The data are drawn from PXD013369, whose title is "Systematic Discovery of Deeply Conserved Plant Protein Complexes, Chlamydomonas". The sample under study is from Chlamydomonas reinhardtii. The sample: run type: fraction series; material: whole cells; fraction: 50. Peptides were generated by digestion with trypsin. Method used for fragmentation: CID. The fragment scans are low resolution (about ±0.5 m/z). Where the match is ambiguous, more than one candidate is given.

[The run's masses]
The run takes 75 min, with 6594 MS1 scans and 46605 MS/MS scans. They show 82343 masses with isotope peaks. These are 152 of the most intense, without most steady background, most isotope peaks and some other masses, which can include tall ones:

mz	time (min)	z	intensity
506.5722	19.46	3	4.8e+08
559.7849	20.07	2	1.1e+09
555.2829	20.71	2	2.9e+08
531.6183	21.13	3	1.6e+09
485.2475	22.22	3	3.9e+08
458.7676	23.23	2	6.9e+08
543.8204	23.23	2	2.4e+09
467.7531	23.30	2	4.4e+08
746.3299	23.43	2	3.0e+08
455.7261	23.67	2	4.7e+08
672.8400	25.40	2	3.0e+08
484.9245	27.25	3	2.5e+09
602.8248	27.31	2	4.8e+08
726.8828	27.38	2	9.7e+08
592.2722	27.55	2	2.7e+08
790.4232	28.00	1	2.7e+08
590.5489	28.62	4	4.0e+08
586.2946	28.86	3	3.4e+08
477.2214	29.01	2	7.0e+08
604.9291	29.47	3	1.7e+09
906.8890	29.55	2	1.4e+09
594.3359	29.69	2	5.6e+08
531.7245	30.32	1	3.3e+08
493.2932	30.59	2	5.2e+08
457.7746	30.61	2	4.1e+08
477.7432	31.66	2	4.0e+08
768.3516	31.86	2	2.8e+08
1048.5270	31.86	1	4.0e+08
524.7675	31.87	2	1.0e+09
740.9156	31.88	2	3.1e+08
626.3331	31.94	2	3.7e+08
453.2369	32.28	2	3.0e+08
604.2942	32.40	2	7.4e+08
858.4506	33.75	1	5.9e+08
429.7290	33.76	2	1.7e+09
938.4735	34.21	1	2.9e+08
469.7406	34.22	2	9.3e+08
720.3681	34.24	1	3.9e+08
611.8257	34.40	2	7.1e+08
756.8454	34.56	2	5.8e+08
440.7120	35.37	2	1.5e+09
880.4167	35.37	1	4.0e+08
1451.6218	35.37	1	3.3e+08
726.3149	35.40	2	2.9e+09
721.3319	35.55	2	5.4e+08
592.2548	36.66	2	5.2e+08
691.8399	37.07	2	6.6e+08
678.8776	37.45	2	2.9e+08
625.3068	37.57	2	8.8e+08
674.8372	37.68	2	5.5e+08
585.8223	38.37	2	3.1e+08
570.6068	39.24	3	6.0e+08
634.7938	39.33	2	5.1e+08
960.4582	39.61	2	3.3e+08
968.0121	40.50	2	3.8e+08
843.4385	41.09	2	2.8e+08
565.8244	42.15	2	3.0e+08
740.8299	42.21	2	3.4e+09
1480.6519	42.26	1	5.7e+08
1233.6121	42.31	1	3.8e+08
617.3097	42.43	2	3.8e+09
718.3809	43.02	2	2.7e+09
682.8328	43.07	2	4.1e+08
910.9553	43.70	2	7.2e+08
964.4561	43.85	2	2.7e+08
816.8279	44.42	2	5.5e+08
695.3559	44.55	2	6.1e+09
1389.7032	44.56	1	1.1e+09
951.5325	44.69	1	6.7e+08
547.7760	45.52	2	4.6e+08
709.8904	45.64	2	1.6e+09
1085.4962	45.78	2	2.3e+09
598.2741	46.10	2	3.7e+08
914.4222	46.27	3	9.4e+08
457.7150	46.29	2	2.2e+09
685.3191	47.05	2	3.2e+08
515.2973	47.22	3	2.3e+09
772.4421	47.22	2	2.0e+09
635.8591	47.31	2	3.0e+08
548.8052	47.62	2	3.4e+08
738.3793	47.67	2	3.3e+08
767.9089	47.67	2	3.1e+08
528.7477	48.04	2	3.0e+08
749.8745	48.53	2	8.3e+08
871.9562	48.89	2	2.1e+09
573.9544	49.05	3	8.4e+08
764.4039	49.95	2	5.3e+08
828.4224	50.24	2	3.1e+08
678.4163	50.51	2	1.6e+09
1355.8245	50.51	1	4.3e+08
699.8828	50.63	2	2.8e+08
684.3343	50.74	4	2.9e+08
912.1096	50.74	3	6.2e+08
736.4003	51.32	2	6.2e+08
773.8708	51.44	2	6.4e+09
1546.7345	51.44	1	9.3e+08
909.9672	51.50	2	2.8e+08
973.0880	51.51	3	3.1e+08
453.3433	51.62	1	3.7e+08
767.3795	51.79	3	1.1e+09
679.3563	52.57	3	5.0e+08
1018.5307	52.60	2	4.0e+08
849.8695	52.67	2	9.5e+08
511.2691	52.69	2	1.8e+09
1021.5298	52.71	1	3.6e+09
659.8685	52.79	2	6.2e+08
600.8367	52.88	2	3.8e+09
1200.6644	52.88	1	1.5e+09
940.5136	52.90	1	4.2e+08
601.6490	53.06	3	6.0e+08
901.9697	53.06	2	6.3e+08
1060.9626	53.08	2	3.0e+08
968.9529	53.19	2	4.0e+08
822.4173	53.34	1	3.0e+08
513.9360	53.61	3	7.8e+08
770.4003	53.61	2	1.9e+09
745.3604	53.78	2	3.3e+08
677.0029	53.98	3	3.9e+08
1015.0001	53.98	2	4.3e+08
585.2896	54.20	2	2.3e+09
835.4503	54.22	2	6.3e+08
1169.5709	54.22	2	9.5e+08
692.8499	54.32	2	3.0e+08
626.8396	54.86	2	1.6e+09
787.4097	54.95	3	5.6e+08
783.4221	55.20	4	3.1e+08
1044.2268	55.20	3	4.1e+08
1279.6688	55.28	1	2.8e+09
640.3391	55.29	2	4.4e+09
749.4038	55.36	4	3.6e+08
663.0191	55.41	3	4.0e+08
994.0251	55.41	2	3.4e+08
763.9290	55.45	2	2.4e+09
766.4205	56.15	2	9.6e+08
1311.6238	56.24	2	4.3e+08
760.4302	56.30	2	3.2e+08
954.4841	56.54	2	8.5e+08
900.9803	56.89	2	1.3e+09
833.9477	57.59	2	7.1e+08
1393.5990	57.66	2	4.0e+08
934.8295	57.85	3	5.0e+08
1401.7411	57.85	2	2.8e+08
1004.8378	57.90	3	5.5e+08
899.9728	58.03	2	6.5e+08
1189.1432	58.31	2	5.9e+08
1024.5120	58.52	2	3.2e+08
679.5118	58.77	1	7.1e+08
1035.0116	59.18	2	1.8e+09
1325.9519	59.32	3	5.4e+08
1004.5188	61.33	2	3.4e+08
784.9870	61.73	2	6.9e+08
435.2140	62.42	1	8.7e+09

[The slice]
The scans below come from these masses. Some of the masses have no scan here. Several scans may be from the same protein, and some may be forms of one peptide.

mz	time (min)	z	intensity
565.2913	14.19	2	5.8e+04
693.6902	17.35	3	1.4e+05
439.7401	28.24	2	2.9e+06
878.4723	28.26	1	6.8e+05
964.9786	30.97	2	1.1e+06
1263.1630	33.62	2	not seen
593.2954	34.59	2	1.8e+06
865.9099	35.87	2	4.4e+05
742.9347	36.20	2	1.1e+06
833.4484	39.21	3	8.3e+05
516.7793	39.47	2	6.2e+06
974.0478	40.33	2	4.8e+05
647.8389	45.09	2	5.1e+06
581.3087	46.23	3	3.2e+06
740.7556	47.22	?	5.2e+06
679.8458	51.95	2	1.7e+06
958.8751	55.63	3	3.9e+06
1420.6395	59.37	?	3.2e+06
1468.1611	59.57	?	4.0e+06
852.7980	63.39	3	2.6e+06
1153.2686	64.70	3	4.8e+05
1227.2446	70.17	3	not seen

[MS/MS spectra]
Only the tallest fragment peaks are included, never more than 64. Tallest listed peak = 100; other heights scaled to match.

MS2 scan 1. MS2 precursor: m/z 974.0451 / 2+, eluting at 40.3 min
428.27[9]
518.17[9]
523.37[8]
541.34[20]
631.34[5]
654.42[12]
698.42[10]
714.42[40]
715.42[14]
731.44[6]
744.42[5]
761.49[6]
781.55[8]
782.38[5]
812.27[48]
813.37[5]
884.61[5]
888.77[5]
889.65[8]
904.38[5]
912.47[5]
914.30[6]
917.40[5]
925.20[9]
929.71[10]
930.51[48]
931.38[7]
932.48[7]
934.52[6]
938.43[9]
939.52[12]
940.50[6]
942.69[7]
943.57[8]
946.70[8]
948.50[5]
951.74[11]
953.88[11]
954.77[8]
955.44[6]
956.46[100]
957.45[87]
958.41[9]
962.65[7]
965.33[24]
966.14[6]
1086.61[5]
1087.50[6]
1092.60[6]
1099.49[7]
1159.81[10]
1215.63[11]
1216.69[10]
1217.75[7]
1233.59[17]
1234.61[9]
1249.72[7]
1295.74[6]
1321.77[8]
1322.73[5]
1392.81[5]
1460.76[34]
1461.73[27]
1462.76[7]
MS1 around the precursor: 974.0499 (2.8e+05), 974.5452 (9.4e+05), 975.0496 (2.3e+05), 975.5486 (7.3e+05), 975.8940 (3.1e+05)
Leading candidate: no peptide assigned

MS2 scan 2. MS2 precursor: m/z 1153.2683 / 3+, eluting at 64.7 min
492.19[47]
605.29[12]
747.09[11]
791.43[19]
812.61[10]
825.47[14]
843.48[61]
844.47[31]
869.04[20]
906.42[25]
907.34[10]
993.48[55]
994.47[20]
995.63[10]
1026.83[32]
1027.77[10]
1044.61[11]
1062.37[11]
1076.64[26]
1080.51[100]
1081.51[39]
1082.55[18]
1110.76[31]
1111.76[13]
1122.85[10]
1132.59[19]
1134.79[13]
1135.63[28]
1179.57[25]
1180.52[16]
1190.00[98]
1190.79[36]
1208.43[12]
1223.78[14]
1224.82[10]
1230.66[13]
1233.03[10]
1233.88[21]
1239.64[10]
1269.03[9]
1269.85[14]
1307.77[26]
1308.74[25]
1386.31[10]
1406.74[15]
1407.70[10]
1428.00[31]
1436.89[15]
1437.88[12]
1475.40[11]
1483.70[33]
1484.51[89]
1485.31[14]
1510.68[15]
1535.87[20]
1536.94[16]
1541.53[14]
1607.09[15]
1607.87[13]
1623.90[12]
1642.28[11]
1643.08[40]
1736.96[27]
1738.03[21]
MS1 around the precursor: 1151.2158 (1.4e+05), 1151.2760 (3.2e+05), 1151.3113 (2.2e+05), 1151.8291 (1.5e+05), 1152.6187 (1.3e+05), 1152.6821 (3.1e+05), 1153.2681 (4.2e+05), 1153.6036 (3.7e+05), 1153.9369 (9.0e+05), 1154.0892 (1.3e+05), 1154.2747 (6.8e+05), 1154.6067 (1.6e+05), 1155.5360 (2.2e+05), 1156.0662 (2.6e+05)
Leading candidate: IQGIGAGFVPAVLDTALISEVVQVSSDDAIDMAR - probable, 90%
From: Cysteine synthase (CHLRE_16g685550v5, A8ISA9)
Peak annotations:
mz,ion
492.19,y4
605.29,y5
791.43,y7
906.42,y8
993.48,y9
1080.51,y10
1179.57,y11
1307.77,y12
1406.74,y13
843.48,b9
1110.76,b12
1223.78,b13
1623.90,b17
812.61,b17++
1736.96,b18
869.04,b18++
1026.83,b21++
1190.00,b24++
1483.70,b30++
1541.53,b31++
1607.09,b32++
1642.28,b33++
825.47,b9-H2O
844.47,b9 isotope
907.34,y8 isotope
994.47,y9 isotope
1081.51,y10 isotope
1111.76,b12 isotope
1180.52,y11 isotope
1224.82,b13 isotope
1308.74,y12 isotope
1407.70,y13 isotope
1738.03,b18 isotope

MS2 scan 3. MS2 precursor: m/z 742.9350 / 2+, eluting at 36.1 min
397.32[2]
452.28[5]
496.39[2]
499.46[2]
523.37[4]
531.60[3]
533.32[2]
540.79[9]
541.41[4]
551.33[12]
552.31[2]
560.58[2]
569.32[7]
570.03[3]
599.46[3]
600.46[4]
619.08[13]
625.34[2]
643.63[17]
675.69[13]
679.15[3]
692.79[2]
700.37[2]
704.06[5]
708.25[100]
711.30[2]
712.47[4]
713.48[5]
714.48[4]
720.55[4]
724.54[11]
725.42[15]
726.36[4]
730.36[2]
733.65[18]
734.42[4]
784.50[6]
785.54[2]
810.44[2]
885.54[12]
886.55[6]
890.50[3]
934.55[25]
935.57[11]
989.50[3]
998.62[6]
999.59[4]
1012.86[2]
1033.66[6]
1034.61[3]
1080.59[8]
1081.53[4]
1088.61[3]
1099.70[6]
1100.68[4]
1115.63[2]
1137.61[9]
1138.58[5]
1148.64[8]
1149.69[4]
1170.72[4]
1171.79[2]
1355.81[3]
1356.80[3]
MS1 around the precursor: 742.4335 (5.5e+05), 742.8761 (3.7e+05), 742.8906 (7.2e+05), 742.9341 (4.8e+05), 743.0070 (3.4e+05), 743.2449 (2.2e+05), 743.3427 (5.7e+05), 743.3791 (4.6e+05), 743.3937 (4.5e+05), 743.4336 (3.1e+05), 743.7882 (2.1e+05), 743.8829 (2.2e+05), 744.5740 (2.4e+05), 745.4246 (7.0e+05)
Leading candidate: KGGAATLTALTAVGPR at M+1 - confident, 99%
From: YbaK/aminoacyl-tRNA synthetase-associated domain-containing protein (CHLRE_10g425950v5, A0A2K3D9I0)
Peak annotations:
mz,ion
499.46,y5
600.46,y6
713.48,y7
784.50,y8
885.54,y9
998.62,y10
1099.70,y11
1170.72,y12
1355.81,y15
599.46,b7
700.37,b8
1137.61,b13-H2O
733.65,parent-H2O++
785.54,y8 isotope
886.55,y9 isotope
999.59,y10 isotope
1100.68,y11 isotope
1171.79,y12 isotope
1356.80,y15 isotope

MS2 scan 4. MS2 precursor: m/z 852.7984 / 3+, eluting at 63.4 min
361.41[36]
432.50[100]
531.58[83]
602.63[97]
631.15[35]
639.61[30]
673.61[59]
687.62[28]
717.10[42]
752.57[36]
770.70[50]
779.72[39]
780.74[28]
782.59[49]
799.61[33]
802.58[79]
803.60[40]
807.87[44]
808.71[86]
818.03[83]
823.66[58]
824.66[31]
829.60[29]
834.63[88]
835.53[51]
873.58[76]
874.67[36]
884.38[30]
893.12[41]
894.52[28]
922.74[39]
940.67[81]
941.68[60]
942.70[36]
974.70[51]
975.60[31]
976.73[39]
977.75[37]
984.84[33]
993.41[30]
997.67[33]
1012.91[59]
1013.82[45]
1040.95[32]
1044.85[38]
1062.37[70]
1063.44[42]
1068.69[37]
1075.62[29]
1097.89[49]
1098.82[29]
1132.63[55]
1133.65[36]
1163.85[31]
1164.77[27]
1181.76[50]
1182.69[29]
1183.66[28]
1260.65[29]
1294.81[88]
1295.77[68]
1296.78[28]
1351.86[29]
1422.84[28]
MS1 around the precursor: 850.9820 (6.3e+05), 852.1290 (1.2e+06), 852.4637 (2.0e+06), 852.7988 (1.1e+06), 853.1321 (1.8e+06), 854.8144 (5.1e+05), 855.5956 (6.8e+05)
Leading candidate: VEEVLSLAVGALLGAGTTAEAAVAEGR at M+2 - confident, 99%
From: YbaK/aminoacyl-tRNA synthetase-associated domain-containing protein (CHLRE_10g425950v5, A0A2K3D9I0)
Peak annotations:
mz,ion
361.41,y3
432.50,y4
531.58,y5
673.61,y7
802.58,y8
873.58,y9
974.70,y10
1075.62,y11
1132.63,y12
1260.65,y14
631.15,y14++
687.62,y15++
779.72,y17++
893.12,y20++
993.41,y22++
1163.85,y25++
770.70,b7
940.67,b9
997.67,b10
1068.69,b11
1181.76,b12
1294.81,b13
1351.86,b14
1422.84,b15
1012.91,b22++
1062.37,b23++
1097.89,b24++
884.38,y20-H2O++
602.63,y6 or y13++
803.60,y8 isotope
874.67,y9 isotope
975.60,y10 isotope
1133.65,y12 isotope
1182.69,b12 isotope
1295.77,b13 isotope

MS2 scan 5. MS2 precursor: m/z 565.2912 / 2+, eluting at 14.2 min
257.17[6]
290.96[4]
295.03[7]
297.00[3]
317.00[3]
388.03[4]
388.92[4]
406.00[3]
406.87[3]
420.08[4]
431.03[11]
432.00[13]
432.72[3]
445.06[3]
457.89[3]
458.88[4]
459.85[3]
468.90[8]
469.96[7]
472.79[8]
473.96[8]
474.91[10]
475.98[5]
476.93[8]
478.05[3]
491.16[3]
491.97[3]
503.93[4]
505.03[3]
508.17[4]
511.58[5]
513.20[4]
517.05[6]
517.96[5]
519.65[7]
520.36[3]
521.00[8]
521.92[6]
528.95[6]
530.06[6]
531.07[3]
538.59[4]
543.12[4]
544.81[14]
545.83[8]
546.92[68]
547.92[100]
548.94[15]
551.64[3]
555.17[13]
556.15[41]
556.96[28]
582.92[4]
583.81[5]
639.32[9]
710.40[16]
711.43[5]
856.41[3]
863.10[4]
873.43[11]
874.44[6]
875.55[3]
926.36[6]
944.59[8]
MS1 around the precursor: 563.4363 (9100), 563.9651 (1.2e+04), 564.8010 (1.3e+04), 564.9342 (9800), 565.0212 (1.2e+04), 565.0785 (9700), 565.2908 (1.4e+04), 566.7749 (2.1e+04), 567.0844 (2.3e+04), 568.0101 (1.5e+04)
Leading candidate: NAAYAAGHVAGK - confident, 99%
From: YbaK/aminoacyl-tRNA synthetase-associated domain-containing protein (CHLRE_10g425950v5, A0A2K3D9I0)
Peak annotations:
mz,ion
639.32,y7
710.40,y8
873.43,y9
944.59,y10
420.08,b4
491.16,b5
926.36,b10
856.41,y9-NH3
556.15,parent-H2O++
711.43,y8 isotope
874.44,y9 isotope

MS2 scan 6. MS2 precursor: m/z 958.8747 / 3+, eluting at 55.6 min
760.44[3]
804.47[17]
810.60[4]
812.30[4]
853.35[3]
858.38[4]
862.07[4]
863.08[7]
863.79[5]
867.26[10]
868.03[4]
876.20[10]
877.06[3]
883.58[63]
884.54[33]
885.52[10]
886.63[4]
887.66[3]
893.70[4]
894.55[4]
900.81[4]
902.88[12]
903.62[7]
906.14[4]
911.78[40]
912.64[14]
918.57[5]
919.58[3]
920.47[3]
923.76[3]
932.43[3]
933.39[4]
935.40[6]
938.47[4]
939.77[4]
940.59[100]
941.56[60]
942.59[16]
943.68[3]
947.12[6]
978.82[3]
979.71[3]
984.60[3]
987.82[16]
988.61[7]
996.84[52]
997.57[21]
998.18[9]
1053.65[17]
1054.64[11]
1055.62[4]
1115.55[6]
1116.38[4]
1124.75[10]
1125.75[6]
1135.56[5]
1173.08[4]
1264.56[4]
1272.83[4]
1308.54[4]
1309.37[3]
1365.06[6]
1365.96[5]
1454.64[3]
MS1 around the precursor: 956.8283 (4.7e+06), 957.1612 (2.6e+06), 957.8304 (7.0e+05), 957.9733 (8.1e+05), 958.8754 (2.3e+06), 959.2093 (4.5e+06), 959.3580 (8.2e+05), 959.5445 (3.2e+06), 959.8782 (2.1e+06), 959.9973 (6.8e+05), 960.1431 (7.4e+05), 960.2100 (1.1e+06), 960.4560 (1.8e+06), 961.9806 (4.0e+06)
Leading candidate: AQQVVYVHPLVNTTSLALGPAALEAALK - probable, 90%
From: YbaK/aminoacyl-tRNA synthetase-associated domain-containing protein (CHLRE_10g425950v5, A0A2K3D9I0)
Peak annotations:
mz,ion
883.58,y9
940.59,y10
1053.65,y11
1124.75,y12
1135.56,b10
876.20,b16++
911.78,b17++
996.84,b19++
1272.83,b25++
867.26,b16-H2O++
987.82,b19-H2O++
902.88,b17-H2O++ or b17-NH3++
884.54,y9 isotope
941.56,y10 isotope
1054.64,y11 isotope
1125.75,y12 isotope

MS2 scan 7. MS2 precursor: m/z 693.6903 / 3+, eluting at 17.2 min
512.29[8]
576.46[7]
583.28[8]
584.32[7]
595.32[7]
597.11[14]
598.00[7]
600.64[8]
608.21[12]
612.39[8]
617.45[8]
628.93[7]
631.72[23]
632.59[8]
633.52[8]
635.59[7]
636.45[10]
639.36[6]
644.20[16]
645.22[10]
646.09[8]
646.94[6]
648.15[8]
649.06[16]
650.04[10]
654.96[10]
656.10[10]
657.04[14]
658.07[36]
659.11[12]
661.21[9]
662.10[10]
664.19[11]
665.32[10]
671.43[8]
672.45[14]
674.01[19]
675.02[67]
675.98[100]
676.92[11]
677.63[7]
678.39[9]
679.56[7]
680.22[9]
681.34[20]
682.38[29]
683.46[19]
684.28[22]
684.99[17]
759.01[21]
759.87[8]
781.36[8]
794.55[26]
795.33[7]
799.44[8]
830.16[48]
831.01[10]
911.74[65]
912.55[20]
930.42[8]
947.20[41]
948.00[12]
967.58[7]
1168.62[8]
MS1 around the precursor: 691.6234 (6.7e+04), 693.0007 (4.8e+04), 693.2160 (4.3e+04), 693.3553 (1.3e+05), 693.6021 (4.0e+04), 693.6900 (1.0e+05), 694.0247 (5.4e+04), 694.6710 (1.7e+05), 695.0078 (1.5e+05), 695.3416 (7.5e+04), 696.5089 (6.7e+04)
Leading candidate: NAAYAAGHVAGKGEVVAHAER at M+1 - confident, 99%
From: YbaK/aminoacyl-tRNA synthetase-associated domain-containing protein (CHLRE_10g425950v5, A0A2K3D9I0)
Peak annotations:
mz,ion
512.29,y4
583.28,y5
682.38,y6
781.36,y7
967.58,y9
612.39,y12++
662.10,y13++
759.01,y15++
794.55,y16++
830.16,y17++
911.74,y18++
608.21,y18+++
947.20,y19++
1168.62,b13

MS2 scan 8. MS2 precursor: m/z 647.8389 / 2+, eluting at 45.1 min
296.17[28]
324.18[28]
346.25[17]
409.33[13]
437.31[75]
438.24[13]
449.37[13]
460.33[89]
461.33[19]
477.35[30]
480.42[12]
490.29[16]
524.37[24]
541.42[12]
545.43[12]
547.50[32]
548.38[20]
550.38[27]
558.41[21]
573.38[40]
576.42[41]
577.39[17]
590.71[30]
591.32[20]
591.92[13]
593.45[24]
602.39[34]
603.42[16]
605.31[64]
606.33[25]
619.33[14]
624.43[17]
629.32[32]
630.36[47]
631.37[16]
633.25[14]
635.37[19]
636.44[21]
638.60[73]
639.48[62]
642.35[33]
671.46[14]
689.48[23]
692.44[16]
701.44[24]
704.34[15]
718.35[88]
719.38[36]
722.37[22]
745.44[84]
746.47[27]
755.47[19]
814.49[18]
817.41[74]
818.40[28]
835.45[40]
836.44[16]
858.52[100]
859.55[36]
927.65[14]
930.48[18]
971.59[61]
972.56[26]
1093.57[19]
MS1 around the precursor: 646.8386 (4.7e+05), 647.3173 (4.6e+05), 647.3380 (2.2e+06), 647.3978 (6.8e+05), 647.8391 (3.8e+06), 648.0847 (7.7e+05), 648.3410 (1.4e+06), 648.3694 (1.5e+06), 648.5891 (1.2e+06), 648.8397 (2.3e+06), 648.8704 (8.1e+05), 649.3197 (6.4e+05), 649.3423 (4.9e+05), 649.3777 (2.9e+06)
Leading candidate: C[Carbamidomethyl]YIITALPDTK - confident, 99%
From: YbaK/aminoacyl-tRNA synthetase-associated domain-containing protein (CHLRE_10g425950v5, A0A2K3D9I0)
Peak annotations:
mz,ion
460.33,y4
573.38,y5
745.44,y7
858.52,y8
971.59,y9
324.18,b2
437.31,b3
550.38,b4
722.37,b6
835.45,b7
633.25,b5-H2O
704.34,b6-H2O
296.17,a2
409.33,a3
638.60,parent-H2O++
438.24,b3 isotope
461.33,y4 isotope
746.47,y7 isotope
836.44,b7 isotope
859.55,y8 isotope
972.56,y9 isotope

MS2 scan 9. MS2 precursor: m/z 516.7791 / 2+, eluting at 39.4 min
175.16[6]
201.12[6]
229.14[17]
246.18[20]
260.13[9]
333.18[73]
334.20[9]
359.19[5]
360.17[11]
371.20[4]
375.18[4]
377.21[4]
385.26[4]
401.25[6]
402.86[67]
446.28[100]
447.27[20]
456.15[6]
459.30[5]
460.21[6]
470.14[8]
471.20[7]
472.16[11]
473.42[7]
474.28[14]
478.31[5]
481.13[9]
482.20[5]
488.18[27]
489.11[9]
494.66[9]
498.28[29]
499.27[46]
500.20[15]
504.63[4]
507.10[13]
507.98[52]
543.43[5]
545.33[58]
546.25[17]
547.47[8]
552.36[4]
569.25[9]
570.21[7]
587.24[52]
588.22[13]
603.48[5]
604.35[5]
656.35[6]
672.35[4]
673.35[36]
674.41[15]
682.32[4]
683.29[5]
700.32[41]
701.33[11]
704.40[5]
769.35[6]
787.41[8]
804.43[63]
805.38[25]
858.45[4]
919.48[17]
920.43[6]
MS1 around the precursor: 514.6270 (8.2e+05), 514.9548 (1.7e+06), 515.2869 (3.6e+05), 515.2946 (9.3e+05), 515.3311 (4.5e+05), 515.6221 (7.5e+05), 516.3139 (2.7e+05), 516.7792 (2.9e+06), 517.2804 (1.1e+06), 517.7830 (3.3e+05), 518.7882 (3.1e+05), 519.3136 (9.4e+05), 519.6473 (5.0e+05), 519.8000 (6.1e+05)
Leading candidate: IDMQVLSAR - confident, 99%
From: YbaK/aminoacyl-tRNA synthetase-associated domain-containing protein (CHLRE_10g425950v5, A0A2K3D9I0)
Peak annotations:
mz,ion
175.16,y1
246.18,y2
333.18,y3
446.28,y4
545.33,y5
673.35,y6
804.43,y7
402.86,y7++
919.48,y8
229.14,b2
360.17,b3
488.18,b4
587.24,b5
700.32,b6
858.45,b8
656.35,y6-NH3
470.14,b4-H2O
569.25,b5-H2O
682.32,b6-H2O
683.29,b6-NH3
769.35,b7-H2O
201.12,a2
672.35,a6
507.98,parent-H2O++
447.27,y4 isotope
489.11,b4 isotope
546.25,y5 isotope
588.22,b5 isotope
674.41,y6 isotope
701.33,b6 isotope
805.38,y7 isotope
920.43,y8 isotope

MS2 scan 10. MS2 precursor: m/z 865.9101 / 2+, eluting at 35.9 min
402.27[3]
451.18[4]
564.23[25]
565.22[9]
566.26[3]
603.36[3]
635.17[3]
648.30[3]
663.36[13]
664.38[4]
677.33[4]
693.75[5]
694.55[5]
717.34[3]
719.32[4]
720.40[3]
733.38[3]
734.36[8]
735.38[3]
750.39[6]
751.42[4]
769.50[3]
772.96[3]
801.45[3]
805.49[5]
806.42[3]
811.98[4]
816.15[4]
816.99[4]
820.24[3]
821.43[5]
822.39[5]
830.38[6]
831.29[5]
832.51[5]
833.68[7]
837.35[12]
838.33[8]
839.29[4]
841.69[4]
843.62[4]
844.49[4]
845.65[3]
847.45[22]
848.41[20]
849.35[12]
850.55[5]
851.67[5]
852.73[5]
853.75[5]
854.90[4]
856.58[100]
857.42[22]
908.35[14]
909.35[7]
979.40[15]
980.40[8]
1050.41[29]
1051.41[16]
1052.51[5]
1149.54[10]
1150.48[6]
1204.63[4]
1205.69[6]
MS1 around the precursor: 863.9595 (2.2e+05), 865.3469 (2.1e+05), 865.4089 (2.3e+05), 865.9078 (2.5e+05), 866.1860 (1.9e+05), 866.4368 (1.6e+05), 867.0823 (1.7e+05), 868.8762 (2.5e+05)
Leading candidate: QPAGNLVAAAC[Carbamidomethyl]C[Carbamidomethyl]DGAVR at M+1 - confident, 99%
From: Uncharacterized protein (CHLRE_04g220300v5, A0A2K3DU75)
Peak annotations:
mz,ion
402.27,y4
677.33,y6
837.35,y7
908.35,y8
979.40,y9
1050.41,y10
1149.54,y11
717.34,y14++
751.42,b8
451.18,b5-NH3
564.23,b6-NH3
663.36,b7-NH3
733.38,b8-H2O
734.36,b8-NH3
805.49,b9-NH3
856.58,parent-H2O++
565.22,b6-NH3 isotope
664.38,b7-NH3 isotope
735.38,b8-NH3 isotope
806.42,b9-NH3 isotope
909.35,y8 isotope
980.40,y9 isotope
1051.41,y10 isotope
1150.48,y11 isotope

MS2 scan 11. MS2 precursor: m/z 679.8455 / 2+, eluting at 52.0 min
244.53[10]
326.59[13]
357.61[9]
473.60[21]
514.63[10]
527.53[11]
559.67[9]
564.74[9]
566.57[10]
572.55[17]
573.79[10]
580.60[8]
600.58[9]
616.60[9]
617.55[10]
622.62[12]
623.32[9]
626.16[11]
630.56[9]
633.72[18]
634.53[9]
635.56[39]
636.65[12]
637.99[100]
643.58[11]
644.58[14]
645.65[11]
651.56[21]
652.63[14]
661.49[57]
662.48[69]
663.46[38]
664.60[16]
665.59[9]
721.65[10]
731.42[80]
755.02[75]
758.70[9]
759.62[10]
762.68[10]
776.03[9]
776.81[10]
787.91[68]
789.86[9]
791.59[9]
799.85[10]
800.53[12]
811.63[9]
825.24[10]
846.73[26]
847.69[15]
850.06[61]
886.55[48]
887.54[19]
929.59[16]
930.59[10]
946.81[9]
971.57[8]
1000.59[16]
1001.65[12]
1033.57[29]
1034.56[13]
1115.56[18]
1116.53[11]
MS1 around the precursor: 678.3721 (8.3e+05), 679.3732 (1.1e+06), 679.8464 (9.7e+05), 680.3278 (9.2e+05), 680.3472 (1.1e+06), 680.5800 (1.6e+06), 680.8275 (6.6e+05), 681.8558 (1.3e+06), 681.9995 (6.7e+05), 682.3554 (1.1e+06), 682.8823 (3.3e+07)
Leading candidate: DPLFVDLEADPK - probable, 90%
From: YbaK/aminoacyl-tRNA synthetase-associated domain-containing protein (CHLRE_10g425950v5, A0A2K3D9I0)
Peak annotations:
mz,ion
886.55,y8
1033.57,y9
622.62,y11++
572.55,b5
800.53,b7
929.59,b8
1000.59,b9
1115.56,b10
887.54,y8 isotope
930.59,b8 isotope
1001.65,b9 isotope
1034.56,y9 isotope
1116.53,b10 isotope

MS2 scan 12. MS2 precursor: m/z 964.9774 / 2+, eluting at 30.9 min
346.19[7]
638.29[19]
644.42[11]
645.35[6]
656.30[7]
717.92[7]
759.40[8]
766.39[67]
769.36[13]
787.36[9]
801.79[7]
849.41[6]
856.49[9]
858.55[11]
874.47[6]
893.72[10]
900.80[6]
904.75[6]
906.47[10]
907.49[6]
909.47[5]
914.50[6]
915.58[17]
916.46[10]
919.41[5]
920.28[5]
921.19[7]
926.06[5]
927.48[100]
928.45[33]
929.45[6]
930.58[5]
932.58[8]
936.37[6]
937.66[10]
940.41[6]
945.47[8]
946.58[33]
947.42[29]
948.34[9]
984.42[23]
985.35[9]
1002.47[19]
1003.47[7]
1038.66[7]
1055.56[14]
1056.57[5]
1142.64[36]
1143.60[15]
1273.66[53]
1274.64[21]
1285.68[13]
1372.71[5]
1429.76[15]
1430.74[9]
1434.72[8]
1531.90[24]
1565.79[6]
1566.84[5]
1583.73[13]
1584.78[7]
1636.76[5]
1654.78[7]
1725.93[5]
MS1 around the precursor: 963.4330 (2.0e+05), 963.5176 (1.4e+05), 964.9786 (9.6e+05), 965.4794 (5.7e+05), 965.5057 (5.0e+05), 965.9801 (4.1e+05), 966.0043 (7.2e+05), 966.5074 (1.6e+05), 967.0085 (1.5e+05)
Leading candidate: AAAAGGTGVMSQPADGAAVAAGK - confident, 99%
From: Uncharacterized protein (CHLRE_04g220300v5, A0A2K3DU75)
Peak annotations:
mz,ion
346.19,y4
644.42,y8
927.48,y11
1055.56,y12
1142.64,y13
1273.66,y14
1372.71,y15
1429.76,y16
858.55,y20++
656.30,b9
787.36,b10
874.47,b11
1002.47,b12
1285.68,b15
1583.73,b19
1654.78,b20
1725.93,b21
909.47,y11-H2O
1038.66,y12-NH3
849.41,y20-H2O++
638.29,b9-H2O
769.36,b10-H2O
856.49,b11-H2O
984.42,b12-H2O
1565.79,b19-H2O
1636.76,b20-H2O
928.45,y11 isotope
985.35,b12-H2O isotope
1003.47,b12 isotope
1056.57,y12 isotope
1143.60,y13 isotope
1274.64,y14 isotope
1430.74,y16 isotope
1584.78,b19 isotope

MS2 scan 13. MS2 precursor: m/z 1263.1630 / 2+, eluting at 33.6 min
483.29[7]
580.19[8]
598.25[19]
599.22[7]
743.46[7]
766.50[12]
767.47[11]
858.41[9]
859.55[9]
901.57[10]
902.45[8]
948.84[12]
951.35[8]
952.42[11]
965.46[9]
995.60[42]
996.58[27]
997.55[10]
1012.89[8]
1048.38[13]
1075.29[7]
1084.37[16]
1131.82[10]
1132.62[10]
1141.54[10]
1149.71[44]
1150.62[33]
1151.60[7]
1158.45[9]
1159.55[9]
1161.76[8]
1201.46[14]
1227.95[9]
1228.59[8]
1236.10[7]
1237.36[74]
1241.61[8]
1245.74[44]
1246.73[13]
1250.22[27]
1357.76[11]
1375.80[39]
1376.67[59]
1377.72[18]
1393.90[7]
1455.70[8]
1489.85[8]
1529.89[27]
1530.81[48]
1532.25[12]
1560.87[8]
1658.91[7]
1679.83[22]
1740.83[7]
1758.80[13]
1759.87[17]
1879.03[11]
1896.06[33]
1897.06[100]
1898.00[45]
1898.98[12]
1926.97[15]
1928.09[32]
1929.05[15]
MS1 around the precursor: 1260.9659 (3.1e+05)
Leading candidate: ATADAAKPPAAALPPADGATPAPPADAK at M+1 - probable, 90%
From: YbaK/aminoacyl-tRNA synthetase-associated domain-containing protein (CHLRE_10g425950v5, A0A2K3D9I0)
Peak annotations:
mz,ion
598.25,y6
766.50,y8
995.60,y11
1375.80,y15
1896.06,y21
948.84,y21++
1048.38,y23++
965.46,b11
1149.71,b13
1529.89,b17
1926.97,b22
1357.76,y15-H2O
1879.03,y21-NH3
1131.82,b13-H2O
1228.59,b14-H2O
1740.83,b20-H2O
1012.89,y22++ or b23++
599.22,y6 isotope
996.58,y11 isotope
1150.62,b13 isotope

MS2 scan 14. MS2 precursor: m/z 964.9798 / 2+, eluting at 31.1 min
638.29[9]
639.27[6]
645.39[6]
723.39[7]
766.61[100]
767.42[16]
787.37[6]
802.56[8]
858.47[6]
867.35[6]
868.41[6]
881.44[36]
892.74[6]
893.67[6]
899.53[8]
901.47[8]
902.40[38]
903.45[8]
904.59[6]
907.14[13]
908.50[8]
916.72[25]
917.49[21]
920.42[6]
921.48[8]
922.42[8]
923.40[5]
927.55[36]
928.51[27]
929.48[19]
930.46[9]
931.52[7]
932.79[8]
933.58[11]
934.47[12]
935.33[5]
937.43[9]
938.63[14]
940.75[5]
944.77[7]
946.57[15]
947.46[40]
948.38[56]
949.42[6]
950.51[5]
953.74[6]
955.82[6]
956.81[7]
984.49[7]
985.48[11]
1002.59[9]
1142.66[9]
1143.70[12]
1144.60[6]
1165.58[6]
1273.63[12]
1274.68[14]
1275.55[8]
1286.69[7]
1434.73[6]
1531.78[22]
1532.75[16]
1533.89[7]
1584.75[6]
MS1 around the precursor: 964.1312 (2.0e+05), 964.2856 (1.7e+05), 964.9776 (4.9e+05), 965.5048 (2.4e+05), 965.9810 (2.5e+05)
The same precursor as scan 12 and at about the same time. Shared peaks include that scan's b10, b12, y11, y13, y14 and y20++.
Leading candidate: AAAAGGTGVMSQPADGAAVAAGK - probable, 90%
From: Uncharacterized protein (CHLRE_04g220300v5, A0A2K3DU75)
Peak annotations:
mz,ion
927.55,y11
1142.66,y13
1273.63,y14
858.47,y20++
787.37,b10
1002.59,b12
638.29,b9-H2O
984.49,b12-H2O
985.48,b12-NH3
928.51,y11 isotope

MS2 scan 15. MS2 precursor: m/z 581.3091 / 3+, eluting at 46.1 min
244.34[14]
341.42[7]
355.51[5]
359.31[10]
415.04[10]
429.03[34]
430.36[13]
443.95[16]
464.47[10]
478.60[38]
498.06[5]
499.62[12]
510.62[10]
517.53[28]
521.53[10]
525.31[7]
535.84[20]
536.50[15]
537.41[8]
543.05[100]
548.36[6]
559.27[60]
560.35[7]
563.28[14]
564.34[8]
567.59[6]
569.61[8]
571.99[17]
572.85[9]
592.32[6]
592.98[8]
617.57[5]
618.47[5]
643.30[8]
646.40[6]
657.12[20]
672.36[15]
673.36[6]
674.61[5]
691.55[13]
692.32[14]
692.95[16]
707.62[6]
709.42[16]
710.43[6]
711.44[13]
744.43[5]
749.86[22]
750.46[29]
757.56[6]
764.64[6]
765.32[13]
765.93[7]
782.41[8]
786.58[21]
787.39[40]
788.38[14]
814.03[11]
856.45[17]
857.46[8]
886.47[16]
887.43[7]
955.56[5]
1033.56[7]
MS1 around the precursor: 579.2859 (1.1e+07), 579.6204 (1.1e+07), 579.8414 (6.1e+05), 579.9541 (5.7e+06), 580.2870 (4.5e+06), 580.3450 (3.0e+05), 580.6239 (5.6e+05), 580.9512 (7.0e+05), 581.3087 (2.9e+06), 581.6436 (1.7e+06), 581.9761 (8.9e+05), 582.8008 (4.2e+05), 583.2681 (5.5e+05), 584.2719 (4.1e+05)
Against scan 11, this peptide measures about 383.23 Da heavier. The peaks in common include that scan's y8 and y9. Moved by the same mass: scan 11's b5 to 955.56 (b9 here).
Leading candidate: AVGRDPLFVDLEADPK - confident, 99%
From: YbaK/aminoacyl-tRNA synthetase-associated domain-containing protein (CHLRE_10g425950v5, A0A2K3D9I0)
Peak annotations:
mz,ion
359.31,y3
430.36,y4
559.27,y5
672.36,y6
787.39,y7
886.47,y8
443.95,y8++
1033.56,y9
517.53,y9++
786.58,y14++
709.42,b7
856.45,b8
429.03,b8++
955.56,b9
478.60,b9++
535.84,b10++
592.32,b11++
657.12,b12++
749.86,b14++
692.32,b13++ or b7-NH3
560.35,y5 isotope
673.36,y6 isotope
710.43,b7 isotope
788.38,y7 isotope
857.46,b8 isotope
887.43,y8 isotope

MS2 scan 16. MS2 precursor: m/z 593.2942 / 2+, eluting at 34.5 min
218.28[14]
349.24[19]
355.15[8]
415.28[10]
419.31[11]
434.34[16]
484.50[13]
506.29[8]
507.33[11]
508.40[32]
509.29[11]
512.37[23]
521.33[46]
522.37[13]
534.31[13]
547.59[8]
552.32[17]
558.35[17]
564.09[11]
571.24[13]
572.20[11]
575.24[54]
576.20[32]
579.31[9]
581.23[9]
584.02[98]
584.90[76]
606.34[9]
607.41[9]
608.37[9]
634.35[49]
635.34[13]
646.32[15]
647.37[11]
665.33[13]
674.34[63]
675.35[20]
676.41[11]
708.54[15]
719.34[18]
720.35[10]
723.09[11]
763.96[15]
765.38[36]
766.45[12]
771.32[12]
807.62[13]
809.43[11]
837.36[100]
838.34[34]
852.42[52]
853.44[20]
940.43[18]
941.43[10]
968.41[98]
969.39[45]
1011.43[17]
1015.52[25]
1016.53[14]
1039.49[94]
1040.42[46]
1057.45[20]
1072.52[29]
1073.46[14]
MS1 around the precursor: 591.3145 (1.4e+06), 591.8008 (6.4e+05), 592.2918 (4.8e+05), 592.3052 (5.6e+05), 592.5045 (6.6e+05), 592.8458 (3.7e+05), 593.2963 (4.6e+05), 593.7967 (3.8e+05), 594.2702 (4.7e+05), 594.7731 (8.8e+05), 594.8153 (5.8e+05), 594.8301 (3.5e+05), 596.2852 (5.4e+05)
Leading candidate: IGYSMISSAEK - confident, 99%
From: Cysteine synthase (CHLRE_16g685550v5, A8ISA9)
Peak annotations:
mz,ion
434.34,y4
521.33,y5
634.35,y6
765.38,y7
852.42,y8
1015.52,y9
508.40,y9++
1072.52,y10
552.32,b5
665.33,b6
1039.49,b10
534.31,b5-H2O
584.02,parent-H2O++
522.37,y5 isotope
635.34,y6 isotope
766.45,y7 isotope
853.44,y8 isotope
1016.53,y9 isotope
1040.42,b10 isotope
1073.46,y10 isotope

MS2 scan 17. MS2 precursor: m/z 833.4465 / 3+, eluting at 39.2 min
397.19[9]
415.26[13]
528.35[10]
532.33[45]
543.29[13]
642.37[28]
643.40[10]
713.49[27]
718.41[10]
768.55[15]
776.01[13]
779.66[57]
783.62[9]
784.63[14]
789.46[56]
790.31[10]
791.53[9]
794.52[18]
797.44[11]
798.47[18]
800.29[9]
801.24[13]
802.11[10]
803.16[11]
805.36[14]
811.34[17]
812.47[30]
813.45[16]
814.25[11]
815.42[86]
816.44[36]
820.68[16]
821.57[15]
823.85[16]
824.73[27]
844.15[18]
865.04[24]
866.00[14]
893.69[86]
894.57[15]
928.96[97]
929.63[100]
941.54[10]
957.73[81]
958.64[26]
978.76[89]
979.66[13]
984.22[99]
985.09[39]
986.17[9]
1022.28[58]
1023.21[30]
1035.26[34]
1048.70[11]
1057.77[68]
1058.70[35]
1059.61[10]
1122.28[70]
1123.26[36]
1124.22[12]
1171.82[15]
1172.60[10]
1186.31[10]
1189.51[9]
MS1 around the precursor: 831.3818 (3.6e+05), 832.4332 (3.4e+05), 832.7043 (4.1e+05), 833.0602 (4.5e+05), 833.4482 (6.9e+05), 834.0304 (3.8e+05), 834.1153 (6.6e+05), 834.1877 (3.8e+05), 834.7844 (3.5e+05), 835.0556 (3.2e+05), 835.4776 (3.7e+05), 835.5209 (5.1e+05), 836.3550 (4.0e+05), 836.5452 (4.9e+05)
Leading candidate: SDVQLVAVEPAESPVLSGGKPGPHK - probable, 90%
From: Cysteine synthase (CHLRE_16g685550v5, A8ISA9)
Peak annotations:
mz,ion
779.66,y16++
844.15,y17++
893.69,y18++
928.96,y19++
978.76,y20++
1035.26,y21++
543.29,b5
642.37,b6
713.49,b7
812.47,b8
941.54,b9
794.52,b8-H2O
1022.28,b21-H2O++
643.40,b6 isotope
813.45,b8 isotope

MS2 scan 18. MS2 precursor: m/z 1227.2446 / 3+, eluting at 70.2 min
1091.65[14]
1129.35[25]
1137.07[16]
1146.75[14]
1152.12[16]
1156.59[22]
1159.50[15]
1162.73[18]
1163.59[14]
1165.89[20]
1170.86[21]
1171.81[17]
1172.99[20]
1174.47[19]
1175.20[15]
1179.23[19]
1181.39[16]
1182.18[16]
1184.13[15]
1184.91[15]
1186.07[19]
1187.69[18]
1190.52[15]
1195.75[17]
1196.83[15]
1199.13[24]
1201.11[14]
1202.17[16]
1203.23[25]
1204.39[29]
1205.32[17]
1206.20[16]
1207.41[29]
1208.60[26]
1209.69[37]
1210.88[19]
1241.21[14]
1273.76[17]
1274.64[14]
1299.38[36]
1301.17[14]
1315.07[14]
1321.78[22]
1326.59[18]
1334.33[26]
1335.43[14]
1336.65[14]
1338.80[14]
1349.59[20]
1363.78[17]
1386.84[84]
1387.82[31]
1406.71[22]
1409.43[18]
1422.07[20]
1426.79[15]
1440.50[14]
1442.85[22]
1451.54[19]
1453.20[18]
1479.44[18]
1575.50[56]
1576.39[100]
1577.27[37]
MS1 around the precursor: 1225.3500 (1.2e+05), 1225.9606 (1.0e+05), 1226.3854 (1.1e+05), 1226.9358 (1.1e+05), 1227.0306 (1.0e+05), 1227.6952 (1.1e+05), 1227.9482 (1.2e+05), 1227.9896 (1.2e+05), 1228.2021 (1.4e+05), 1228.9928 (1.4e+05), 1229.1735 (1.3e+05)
Leading candidate: none found

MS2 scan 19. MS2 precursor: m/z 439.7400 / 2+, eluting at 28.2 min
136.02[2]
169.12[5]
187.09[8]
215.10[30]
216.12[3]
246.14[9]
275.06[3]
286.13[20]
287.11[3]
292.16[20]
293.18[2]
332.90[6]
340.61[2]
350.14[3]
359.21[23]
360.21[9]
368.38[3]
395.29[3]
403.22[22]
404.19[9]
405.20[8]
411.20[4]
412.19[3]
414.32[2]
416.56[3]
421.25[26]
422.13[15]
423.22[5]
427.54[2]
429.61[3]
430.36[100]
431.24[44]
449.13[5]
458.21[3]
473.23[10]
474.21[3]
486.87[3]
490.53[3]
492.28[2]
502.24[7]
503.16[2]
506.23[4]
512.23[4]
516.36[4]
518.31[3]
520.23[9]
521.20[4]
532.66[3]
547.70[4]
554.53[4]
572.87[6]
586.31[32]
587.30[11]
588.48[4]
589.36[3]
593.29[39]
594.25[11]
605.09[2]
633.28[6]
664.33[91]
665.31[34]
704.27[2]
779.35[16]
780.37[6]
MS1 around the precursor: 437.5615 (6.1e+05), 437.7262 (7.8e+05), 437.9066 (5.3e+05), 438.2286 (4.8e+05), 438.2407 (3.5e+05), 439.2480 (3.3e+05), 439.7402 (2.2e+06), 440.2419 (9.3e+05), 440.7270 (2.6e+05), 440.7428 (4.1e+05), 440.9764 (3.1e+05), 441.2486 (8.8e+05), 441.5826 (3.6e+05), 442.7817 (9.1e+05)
Leading candidate: VDAYALAR - confident, 99%
From: YbaK/aminoacyl-tRNA synthetase-associated domain-containing protein (CHLRE_10g425950v5, A0A2K3D9I0)
Peak annotations:
mz,ion
246.14,y2
359.21,y3
430.36,y4
593.29,y5
664.33,y6
779.35,y7
215.10,b2
286.13,b3
449.13,b4
520.23,b5
633.28,b6
704.27,b7
502.24,b5-H2O
187.09,a2
136.02,imm. Y
503.16,b5-H2O isotope
521.20,b5 isotope
594.25,y5 isotope
665.31,y6 isotope
780.37,y7 isotope

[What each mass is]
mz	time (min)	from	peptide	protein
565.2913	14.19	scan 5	NAAYAAGHVAGK	YbaK/aminoacyl-tRNA synthetase-associated domain-containing protein (A0A2K3D9I0)
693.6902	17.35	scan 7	NAAYAAGHVAGKGEVVAHAER at M+1	YbaK/aminoacyl-tRNA synthetase-associated domain-containing protein (A0A2K3D9I0)
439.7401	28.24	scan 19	VDAYALAR	YbaK/aminoacyl-tRNA synthetase-associated domain-containing protein (A0A2K3D9I0)
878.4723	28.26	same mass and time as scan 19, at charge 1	VDAYALAR	YbaK/aminoacyl-tRNA synthetase-associated domain-containing protein (A0A2K3D9I0)
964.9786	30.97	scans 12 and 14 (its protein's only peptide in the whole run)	AAAAGGTGVMSQPADGAAVAAGK	Uncharacterized protein (A0A2K3DU75) (rests on one peptide)
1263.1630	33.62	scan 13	ATADAAKPPAAALPPADGATPAPPADAK at M+1	YbaK/aminoacyl-tRNA synthetase-associated domain-containing protein (A0A2K3D9I0)
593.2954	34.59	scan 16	IGYSMISSAEK	Cysteine synthase (A8ISA9)
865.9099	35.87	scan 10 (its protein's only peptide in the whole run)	QPAGNLVAAAC[Carbamidomethyl]C[Carbamidomethyl]DGAVR at M+1	Uncharacterized protein (A0A2K3DU75) (rests on one peptide)
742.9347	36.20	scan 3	KGGAATLTALTAVGPR at M+1	YbaK/aminoacyl-tRNA synthetase-associated domain-containing protein (A0A2K3D9I0)
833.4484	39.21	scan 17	SDVQLVAVEPAESPVLSGGKPGPHK	Cysteine synthase (A8ISA9)
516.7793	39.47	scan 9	IDMQVLSAR	YbaK/aminoacyl-tRNA synthetase-associated domain-containing protein (A0A2K3D9I0)
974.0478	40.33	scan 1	no label	-
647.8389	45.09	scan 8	C[Carbamidomethyl]YIITALPDTK	YbaK/aminoacyl-tRNA synthetase-associated domain-containing protein (A0A2K3D9I0)
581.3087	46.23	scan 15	AVGRDPLFVDLEADPK	YbaK/aminoacyl-tRNA synthetase-associated domain-containing protein (A0A2K3D9I0)
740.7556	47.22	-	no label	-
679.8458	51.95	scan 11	DPLFVDLEADPK	YbaK/aminoacyl-tRNA synthetase-associated domain-containing protein (A0A2K3D9I0)
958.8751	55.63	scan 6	AQQVVYVHPLVNTTSLALGPAALEAALK	YbaK/aminoacyl-tRNA synthetase-associated domain-containing protein (A0A2K3D9I0)
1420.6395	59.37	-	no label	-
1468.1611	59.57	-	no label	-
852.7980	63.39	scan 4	VEEVLSLAVGALLGAGTTAEAAVAEGR at M+2	YbaK/aminoacyl-tRNA synthetase-associated domain-containing protein (A0A2K3D9I0)
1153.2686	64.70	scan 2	IQGIGAGFVPAVLDTALISEVVQVSSDDAIDMAR	Cysteine synthase (A8ISA9)
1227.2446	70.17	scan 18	no label	-

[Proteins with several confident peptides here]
- Scans 2, 16 and 17: 3 peptides of Cysteine synthase (CHLRE_16g685550v5, A8ISA9). These scans cover residues 84-94 and 233-291 of its 359 residues.
- Scans 3, 4, 5, 6, 7, 8, 9, 11, 13, 15 and 19: 11 peptides of YbaK/aminoacyl-tRNA synthetase-associated domain-containing protein (CHLRE_10g425950v5, A0A2K3D9I0). These scans cover residues 57-76, 126-169, 180-207, 243-293 and 307-327 of its 330 residues.
- Scans 10, 12 and 14: 2 peptides of Uncharacterized protein (CHLRE_04g220300v5, A0A2K3DU75). These scans cover residues 214-230 and 564-586 of its 599 residues.